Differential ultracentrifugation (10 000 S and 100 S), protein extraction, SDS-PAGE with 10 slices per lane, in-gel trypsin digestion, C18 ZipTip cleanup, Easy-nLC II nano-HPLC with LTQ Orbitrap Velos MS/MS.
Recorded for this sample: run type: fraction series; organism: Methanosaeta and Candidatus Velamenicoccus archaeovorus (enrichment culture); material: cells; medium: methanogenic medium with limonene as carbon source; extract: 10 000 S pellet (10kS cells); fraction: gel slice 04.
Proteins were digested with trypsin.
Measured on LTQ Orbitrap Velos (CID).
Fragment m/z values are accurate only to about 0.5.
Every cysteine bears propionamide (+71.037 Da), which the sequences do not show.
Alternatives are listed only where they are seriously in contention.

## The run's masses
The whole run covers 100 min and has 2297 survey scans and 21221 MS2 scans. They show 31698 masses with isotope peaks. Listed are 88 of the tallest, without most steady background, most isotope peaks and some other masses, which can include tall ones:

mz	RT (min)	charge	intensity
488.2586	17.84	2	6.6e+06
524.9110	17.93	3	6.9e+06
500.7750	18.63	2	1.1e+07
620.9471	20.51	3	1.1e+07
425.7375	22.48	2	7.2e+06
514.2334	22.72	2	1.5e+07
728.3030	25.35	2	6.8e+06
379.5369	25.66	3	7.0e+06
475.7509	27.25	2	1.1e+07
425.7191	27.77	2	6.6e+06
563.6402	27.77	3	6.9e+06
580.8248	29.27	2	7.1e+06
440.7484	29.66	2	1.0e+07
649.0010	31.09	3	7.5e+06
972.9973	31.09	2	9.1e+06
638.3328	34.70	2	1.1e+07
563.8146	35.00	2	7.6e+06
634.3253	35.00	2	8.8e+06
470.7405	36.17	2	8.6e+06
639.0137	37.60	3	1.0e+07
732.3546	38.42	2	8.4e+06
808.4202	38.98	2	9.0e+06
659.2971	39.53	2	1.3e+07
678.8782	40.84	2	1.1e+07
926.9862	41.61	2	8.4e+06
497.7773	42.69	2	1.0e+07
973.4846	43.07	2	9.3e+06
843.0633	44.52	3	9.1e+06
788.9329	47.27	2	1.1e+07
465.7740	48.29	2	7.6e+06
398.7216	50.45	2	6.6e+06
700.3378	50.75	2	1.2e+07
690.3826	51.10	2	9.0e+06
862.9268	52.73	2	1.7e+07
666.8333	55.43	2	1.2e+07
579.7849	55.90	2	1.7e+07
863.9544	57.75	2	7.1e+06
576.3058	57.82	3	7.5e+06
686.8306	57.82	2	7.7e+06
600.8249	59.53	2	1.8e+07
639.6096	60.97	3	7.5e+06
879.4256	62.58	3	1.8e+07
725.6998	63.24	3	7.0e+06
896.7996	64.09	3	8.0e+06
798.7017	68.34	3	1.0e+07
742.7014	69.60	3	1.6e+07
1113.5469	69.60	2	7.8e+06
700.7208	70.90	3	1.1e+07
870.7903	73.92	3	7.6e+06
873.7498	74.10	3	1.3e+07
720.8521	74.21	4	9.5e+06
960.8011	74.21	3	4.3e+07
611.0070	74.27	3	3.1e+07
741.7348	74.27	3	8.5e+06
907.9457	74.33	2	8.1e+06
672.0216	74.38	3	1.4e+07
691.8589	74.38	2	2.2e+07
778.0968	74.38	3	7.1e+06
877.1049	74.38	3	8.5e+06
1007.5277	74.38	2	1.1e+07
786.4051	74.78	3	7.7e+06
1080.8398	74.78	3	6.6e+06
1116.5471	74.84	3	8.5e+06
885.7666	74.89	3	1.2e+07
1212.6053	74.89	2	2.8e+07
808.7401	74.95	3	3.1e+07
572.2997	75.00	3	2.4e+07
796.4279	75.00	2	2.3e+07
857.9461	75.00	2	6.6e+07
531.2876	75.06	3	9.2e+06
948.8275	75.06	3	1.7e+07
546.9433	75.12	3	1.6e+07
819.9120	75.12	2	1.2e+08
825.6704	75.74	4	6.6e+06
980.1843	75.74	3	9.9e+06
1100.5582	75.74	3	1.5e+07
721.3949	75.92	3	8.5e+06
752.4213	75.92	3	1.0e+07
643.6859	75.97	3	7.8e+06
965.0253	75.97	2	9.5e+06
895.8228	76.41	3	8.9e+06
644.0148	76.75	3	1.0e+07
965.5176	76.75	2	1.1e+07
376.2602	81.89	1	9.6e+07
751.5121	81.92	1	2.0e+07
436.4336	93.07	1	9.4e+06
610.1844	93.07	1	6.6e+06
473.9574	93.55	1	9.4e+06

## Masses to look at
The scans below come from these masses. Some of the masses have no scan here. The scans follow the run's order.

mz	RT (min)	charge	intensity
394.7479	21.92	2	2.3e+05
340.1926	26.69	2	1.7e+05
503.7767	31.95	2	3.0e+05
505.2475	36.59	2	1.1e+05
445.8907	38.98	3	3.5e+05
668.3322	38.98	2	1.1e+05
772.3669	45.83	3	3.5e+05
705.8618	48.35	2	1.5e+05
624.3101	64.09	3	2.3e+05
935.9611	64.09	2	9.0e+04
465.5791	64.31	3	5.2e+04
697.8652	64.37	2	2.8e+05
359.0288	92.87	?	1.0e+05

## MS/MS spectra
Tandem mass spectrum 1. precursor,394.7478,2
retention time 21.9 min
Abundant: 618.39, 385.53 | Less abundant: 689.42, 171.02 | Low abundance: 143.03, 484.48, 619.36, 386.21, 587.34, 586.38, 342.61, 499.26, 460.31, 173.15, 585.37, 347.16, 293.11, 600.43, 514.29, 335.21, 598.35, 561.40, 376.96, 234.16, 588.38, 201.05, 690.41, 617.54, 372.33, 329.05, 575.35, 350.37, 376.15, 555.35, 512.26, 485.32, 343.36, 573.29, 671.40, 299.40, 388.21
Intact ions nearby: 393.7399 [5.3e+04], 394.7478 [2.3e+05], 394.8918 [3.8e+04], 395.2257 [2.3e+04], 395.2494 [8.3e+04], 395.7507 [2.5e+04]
Explained peaks: y_3 at 347.16, y_4 at 460.31, y_6 at 618.39, y_7 at 689.42, b_2 at 171.02, y_6-H2O at 600.43, a_2 at 143.03, p-H2O(2+) at 385.53, y_6 iso1 at 619.36, y_7 iso1 at 690.41
Leading candidate: VAGTLLSK
P(correct): 0.99

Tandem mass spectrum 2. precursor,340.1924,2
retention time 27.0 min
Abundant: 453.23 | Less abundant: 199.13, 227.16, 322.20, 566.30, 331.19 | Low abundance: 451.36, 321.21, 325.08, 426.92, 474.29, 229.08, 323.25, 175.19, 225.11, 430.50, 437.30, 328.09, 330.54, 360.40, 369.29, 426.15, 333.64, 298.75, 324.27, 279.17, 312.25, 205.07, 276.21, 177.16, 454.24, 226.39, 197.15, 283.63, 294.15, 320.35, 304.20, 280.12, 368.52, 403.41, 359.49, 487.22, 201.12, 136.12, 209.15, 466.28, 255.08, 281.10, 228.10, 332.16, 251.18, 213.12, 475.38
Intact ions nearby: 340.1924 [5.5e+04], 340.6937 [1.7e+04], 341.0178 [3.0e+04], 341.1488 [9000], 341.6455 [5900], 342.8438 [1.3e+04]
Explained peaks: nothing assigned
Leading candidate: not identified

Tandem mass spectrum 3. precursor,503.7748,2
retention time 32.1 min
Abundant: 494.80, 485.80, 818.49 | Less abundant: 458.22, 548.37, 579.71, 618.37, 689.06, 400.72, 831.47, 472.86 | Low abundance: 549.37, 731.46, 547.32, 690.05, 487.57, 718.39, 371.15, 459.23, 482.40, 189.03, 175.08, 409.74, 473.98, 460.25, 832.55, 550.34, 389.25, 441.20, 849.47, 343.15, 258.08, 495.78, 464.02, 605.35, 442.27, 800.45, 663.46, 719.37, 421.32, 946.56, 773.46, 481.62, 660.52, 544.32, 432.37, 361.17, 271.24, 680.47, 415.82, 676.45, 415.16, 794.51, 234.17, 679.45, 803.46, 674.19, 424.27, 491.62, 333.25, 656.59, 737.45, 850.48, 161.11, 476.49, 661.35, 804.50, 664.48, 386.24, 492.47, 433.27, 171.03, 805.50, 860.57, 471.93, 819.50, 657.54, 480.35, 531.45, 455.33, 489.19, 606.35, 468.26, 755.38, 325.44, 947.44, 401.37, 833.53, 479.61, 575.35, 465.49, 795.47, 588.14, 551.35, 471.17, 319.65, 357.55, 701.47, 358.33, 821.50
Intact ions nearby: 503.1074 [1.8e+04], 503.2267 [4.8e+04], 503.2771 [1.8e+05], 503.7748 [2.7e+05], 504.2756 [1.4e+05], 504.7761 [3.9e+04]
Explained peaks: y_2 at 234.17, y_3 at 333.25, y_4 at 432.37, y_5 at 547.32, y_6 at 618.37, y_7 at 731.46, y_8 at 818.49, y_8(2+) at 409.74, b_2 at 189.03, b_4 at 389.25, b_8 at 773.46, y_8-H2O at 800.45, y_8-H2O(2+) at 400.72, b_3-H2O at 258.08, b_4-H2O at 371.15, a_4 at 361.17, p-H2O(2+) at 494.80, y_8 iso1 at 819.50
Leading candidate: STSLADVVSK
P(correct): 0.99

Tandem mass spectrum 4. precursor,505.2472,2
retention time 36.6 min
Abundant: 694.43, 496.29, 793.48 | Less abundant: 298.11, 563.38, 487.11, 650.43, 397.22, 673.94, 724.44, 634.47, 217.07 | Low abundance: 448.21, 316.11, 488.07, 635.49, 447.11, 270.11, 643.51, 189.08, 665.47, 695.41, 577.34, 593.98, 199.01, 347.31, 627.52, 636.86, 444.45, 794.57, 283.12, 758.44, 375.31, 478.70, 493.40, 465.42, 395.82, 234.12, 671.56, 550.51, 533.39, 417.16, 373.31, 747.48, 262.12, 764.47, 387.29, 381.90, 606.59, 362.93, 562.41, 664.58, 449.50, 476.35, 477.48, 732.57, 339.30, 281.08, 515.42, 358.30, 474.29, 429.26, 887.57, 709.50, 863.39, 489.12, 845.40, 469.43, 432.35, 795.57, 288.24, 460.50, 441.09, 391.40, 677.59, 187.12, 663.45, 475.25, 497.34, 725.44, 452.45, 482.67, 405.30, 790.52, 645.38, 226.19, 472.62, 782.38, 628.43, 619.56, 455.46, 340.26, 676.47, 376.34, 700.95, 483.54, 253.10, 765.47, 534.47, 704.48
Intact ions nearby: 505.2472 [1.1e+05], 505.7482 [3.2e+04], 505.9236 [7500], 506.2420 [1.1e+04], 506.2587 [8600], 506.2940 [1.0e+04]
Explained peaks: y_2 at 234.12, y_3 at 347.31, y_4 at 448.21, y_5 at 563.38, y_6 at 694.43, y_7 at 793.48, y_7(2+) at 397.22, b_2 at 217.07, b_3 at 316.11, b_4 at 447.11, b_8 at 863.39, b_2-H2O at 199.01, b_3-H2O at 298.11, b_4-H2O at 429.26, b_8-H2O at 845.40, a_2 at 189.08, a_3 at 288.24, p-H2O(2+) at 496.29, y_6 iso1 at 695.41, y_7 iso1 at 794.57
Leading candidate: DTVMDTISK
P(correct): 0.99

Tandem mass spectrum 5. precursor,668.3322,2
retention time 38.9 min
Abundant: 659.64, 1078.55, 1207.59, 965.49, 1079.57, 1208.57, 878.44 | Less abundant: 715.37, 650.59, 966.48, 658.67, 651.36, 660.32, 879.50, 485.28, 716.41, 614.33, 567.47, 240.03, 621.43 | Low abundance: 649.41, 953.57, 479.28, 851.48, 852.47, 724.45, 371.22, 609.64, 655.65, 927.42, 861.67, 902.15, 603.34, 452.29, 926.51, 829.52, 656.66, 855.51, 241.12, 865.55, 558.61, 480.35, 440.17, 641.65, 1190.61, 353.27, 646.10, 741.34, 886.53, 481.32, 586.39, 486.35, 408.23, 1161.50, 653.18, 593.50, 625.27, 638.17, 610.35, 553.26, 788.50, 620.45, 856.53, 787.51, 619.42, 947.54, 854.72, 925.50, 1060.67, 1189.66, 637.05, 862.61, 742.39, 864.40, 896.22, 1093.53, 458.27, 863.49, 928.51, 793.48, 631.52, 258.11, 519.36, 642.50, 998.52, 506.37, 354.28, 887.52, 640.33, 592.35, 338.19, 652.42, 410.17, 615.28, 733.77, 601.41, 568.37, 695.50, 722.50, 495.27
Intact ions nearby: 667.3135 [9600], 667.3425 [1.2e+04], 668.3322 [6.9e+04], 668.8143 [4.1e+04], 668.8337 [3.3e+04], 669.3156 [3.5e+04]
Explained peaks: y_2 at 338.19, y_3 at 485.28, y_4 at 614.33, y_5 at 715.37, y_6 at 878.44, y_7 at 965.49, y_8 at 1078.55, y_9 at 1207.59, b_2 at 258.11, b_3 at 371.22, b_4 at 458.27, b_5 at 621.43, b_6 at 722.50, b_7 at 851.48, b_8 at 998.52, b_9 at 1161.50, y_7-H2O at 947.54, y_9-H2O at 1189.66, y_9-NH3 at 1190.61, b_2-H2O at 240.03, b_3-H2O at 353.27, b_5-H2O at 603.34, p-H2O(2+) at 659.64, p-NH3(2+) at 660.32, y_3 iso1 at 486.35, y_4 iso1 at 615.28, y_5 iso1 at 716.41, y_6 iso1 at 879.50, y_7 iso1 at 966.48, y_8 iso1 at 1079.57, y_9 iso1 at 1208.57
Leading candidate: KELSYTEFYR
P(correct): 0.99

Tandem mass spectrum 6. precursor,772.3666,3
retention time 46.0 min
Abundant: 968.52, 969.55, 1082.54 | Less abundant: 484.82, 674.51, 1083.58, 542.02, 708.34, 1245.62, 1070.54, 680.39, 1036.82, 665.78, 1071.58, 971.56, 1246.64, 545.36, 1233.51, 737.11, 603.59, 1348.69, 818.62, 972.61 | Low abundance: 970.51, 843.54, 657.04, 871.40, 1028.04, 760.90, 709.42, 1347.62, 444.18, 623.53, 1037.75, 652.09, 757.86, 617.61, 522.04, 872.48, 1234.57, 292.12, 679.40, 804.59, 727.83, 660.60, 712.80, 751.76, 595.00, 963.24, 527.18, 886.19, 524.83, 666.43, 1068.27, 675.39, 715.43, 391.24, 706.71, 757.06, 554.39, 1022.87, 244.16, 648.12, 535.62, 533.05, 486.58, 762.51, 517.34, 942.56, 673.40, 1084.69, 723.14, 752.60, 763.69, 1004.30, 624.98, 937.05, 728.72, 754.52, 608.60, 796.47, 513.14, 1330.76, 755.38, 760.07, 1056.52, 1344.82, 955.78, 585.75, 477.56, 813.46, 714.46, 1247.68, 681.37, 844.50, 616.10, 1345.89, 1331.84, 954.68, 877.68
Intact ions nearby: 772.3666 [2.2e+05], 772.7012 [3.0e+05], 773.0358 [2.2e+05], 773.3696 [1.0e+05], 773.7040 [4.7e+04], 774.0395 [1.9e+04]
Explained peaks: y_2 at 244.16, y_5 at 545.36, y_6 at 708.34, y_7 at 871.40, y_8 at 968.52, y_8(2+) at 484.82, y_9 at 1082.54, y_9(2+) at 542.02, y_10 at 1245.62, y_10(2+) at 623.53, y_11 at 1344.82, y_12(2+) at 737.11, y_13(2+) at 818.62, b_2 at 292.12, b_6 at 680.39, b_7 at 843.54, b_8 at 971.56, b_9 at 1070.54, b_10 at 1233.51, b_11 at 1347.62, b_11(2+) at 674.51, b_17(2+) at 1036.82, b_6 iso1 at 681.37, y_6 iso1 at 709.42, b_7 iso1 at 844.50, y_8 iso1 at 969.55, b_8 iso1 at 972.61, y_9 iso1 at 1083.58, b_10 iso1 at 1234.57, y_10 iso1 at 1246.64, y_11 iso1 at 1345.89
Leading candidate: YKSDSVYQVYNPYYTAEPK
P(correct): 0.99

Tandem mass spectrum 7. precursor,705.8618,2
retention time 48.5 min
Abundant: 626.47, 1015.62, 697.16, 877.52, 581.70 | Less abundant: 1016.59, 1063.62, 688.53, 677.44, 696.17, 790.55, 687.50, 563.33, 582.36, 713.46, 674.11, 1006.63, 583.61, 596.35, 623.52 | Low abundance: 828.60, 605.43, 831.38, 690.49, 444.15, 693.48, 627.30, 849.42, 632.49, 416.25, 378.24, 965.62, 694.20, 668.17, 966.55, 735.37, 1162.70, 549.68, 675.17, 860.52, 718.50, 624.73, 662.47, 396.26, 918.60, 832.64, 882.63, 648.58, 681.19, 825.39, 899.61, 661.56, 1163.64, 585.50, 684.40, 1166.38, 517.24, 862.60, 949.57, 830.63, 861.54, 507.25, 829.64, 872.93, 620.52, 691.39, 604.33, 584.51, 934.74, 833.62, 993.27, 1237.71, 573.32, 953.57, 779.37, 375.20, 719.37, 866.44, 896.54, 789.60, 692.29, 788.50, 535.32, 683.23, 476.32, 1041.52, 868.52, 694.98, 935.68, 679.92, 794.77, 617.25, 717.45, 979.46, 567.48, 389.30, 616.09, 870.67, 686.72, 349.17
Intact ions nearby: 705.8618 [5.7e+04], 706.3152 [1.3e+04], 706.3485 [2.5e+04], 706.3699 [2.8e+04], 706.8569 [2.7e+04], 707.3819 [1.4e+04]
Explained peaks: y_4 at 476.32, y_5 at 605.43, y_6 at 718.50, y_7 at 831.38, y_8 at 918.60, y_9 at 1015.62, y_10 at 1162.70, y_10(2+) at 581.70, b_3 at 396.26, b_6 at 693.48, y_11-H2O(2+) at 623.52, b_3-H2O at 378.24, b_7-H2O at 788.50, p-H2O(2+) at 697.16, y_9 iso1 at 1016.59, y_10 iso1 at 1163.64
Leading candidate: FTM[Oxidation]PSLIEESIK
P(correct): 0.99

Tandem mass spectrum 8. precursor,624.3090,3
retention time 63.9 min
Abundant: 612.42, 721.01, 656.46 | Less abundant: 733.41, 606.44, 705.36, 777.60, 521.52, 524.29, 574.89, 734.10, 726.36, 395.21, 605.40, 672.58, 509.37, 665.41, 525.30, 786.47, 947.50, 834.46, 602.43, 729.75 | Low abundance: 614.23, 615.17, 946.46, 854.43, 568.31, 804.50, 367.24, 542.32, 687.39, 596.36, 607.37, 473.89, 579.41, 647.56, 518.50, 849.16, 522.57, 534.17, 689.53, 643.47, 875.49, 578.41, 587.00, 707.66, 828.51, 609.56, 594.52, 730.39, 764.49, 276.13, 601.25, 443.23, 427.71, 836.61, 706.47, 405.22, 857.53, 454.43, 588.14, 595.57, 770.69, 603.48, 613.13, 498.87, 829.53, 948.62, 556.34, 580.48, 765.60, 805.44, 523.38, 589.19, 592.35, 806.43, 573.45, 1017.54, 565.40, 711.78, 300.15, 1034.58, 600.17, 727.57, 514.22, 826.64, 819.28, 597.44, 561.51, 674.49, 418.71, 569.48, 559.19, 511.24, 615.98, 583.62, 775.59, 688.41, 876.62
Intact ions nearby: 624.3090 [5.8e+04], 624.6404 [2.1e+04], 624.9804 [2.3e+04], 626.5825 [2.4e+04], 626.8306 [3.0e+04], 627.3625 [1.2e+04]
Explained peaks: y_2 at 276.13, y_3 at 405.22, y_4 at 568.31, y_6 at 726.36, y_7 at 854.43, y_12(2+) at 665.41, y_13(2+) at 729.75, b_3 at 300.15, b_5 at 542.32, b_6 at 705.36, b_7 at 804.50, b_8 at 875.49, b_9 at 946.46, b_10 at 1017.54, b_10(2+) at 509.37, b_14(2+) at 733.41, y_11-H2O(2+) at 574.89, y_12-H2O(2+) at 656.46, y_13-H2O(2+) at 721.01, y_14-H2O(2+) at 777.60, b_4-H2O at 395.21, b_5-H2O at 524.29, y_14(2+) or b_7-H2O at 786.47, y_4 iso1 at 569.48, b_6 iso1 at 706.47, b_7 iso1 at 805.44, b_8 iso1 at 876.62
Leading candidate: EGIIEYVAAAQTGYETR
P(correct): 0.99

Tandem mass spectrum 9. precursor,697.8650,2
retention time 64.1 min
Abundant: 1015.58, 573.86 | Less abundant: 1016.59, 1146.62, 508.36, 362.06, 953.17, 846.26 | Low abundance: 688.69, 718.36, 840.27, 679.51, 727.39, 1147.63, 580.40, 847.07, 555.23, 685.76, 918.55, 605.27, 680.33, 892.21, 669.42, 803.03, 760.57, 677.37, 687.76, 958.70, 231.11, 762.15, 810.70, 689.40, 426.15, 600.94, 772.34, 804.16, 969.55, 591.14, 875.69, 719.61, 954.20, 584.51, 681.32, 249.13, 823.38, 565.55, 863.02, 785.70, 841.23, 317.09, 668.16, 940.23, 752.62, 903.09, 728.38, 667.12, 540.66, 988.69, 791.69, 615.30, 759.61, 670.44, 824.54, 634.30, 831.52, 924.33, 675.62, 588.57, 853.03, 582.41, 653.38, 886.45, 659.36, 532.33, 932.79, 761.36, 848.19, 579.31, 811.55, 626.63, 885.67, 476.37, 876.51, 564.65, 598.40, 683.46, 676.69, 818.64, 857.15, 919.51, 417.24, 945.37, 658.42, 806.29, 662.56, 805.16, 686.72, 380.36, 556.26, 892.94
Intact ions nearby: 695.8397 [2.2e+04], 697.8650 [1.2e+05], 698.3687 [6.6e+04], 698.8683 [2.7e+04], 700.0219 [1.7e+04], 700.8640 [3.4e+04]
Compared with scan 7, the neutral mass is about 15.99 Da lighter. Recurring here: scan 7's y_4, y_5, y_6, y_7, y_8 and y_9. Shifted by that mass, divided by the ion's charge: that scan's b_6 to 677.37, y_10 to 1146.62, y_10(2+) to 573.86.
Explained peaks: y_4 at 476.37, y_5 at 605.27, y_6 at 718.36, y_7 at 831.52, y_8 at 918.55, y_9 at 1015.58, y_9(2+) at 508.36, y_10 at 1146.62, y_10(2+) at 573.86, b_2 at 249.13, b_6 at 677.37, b_8 at 919.51, b_2-H2O at 231.11, b_3-H2O at 362.06, b_6-H2O at 659.36, b_7-H2O at 772.34, p-H2O(2+) at 688.69, y_9 iso1 at 1016.59, y_10 iso1 at 1147.63
Leading candidate: FTMPSLIEESIK
P(correct): 0.99

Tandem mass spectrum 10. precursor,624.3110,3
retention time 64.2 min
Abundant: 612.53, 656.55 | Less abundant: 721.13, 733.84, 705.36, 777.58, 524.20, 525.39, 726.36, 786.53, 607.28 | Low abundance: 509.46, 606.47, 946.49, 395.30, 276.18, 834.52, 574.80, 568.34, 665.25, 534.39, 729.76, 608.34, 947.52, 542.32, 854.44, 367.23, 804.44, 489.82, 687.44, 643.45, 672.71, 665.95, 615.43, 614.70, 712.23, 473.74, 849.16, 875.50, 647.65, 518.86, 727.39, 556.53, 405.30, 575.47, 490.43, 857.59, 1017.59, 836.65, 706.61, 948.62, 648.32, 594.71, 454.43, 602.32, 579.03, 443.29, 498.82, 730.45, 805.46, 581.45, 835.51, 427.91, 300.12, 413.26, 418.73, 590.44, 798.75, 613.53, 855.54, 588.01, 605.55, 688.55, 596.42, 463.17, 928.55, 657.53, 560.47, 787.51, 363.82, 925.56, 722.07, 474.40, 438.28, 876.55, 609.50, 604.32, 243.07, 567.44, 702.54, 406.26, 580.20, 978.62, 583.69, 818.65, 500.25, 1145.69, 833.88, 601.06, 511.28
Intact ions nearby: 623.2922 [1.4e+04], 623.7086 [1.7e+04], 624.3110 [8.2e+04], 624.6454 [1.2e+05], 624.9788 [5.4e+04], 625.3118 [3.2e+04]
Same precursor as scan 8 and at about the same time. Shared peaks include that scan's b_10, b_10(2+), b_14(2+), y_2, y_3, y_4, y_6 and y_7.
Explained peaks: y_2 at 276.18, y_3 at 405.30, y_4 at 568.34, y_6 at 726.36, y_7 at 854.44, y_9(2+) at 498.82, y_10(2+) at 534.39, y_14(2+) at 786.53, b_3 at 300.12, b_4 at 413.26, b_5 at 542.32, b_6 at 705.36, b_7 at 804.44, b_8 at 875.50, b_9 at 946.49, b_10 at 1017.59, b_10(2+) at 509.46, b_14(2+) at 733.84, y_5-H2O at 607.28, y_12-H2O(2+) at 656.55, y_13-H2O(2+) at 721.13, y_14-H2O(2+) at 777.58, b_4-H2O at 395.30, b_5-H2O at 524.20, y_6 iso1 at 727.39, b_7 iso1 at 805.46, y_7 iso1 at 855.54, b_8 iso1 at 876.55, b_9 iso1 at 947.52
Leading candidate: EGIIEYVAAAQTGYETR
P(correct): 0.99

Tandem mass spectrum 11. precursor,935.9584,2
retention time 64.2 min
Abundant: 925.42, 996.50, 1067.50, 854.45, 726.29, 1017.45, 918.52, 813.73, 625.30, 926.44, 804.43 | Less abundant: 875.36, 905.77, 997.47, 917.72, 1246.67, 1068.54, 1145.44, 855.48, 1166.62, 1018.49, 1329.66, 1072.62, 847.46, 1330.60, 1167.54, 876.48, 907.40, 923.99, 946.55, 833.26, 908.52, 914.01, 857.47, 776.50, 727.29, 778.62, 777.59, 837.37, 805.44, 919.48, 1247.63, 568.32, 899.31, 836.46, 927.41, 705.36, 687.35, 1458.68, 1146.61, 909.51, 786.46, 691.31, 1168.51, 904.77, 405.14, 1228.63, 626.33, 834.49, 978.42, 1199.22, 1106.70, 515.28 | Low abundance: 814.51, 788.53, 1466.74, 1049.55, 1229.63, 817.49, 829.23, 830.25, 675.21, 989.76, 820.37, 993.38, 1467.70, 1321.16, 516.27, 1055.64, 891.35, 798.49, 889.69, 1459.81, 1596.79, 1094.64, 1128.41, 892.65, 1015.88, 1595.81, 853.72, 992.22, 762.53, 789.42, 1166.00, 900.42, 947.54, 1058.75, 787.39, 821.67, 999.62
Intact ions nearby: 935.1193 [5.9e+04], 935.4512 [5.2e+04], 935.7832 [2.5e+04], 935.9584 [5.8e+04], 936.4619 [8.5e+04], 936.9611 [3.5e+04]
The same neutral mass as scan 8, in a different charge state and at about the same time. The peaks in common include that scan's b_7, b_8, b_9, b_10, y_3, y_4, y_6 and y_7.
Explained peaks: y_3 at 405.14, y_4 at 568.32, y_5 at 625.30, y_6 at 726.29, y_7 at 854.45, y_8 at 925.42, y_9 at 996.50, y_10 at 1067.50, y_11 at 1166.62, y_12 at 1329.66, y_13 at 1458.68, b_6 at 705.36, b_7 at 804.43, b_8 at 875.36, b_9 at 946.55, b_10 at 1017.45, b_12 at 1246.67, b_14 at 1466.74, b_15 at 1595.81, y_7-NH3 at 837.37, y_8-H2O at 907.40, y_10-H2O at 1049.55, b_6-H2O at 687.35, b_7-H2O at 786.46, b_8-H2O at 857.47, b_10-H2O at 999.62, b_12-H2O at 1228.63, a_7 at 776.50, a_8 at 847.46, y_5 iso1 at 626.33, y_6 iso1 at 727.29, b_7 iso1 at 805.44, y_7 iso1 at 855.48, b_8 iso1 at 876.48, y_8 iso1 at 926.44, b_9 iso1 at 947.54, y_9 iso1 at 997.47, b_10 iso1 at 1018.49, y_10 iso1 at 1068.54, y_11 iso1 at 1167.54, b_12 iso1 at 1247.63, y_12 iso1 at 1330.60, y_13 iso1 at 1459.81, b_14 iso1 at 1467.70, b_15 iso1 at 1596.79
Leading candidate: EGIIEYVAAAQTGYETR
P(correct): 0.99

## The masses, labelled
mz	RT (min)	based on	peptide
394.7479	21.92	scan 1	VAGTLLSK
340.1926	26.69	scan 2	unlabelled
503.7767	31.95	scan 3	STSLADVVSK
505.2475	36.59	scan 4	DTVMDTISK
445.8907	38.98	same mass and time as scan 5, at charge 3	KELSYTEFYR
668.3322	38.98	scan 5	KELSYTEFYR
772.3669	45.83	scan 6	YKSDSVYQVYNPYYTAEPK
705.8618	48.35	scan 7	FTM[Oxidation]PSLIEESIK
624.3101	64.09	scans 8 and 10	EGIIEYVAAAQTGYETR
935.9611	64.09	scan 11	EGIIEYVAAAQTGYETR
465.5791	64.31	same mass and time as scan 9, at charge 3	FTMPSLIEESIK
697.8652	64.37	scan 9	FTMPSLIEESIK
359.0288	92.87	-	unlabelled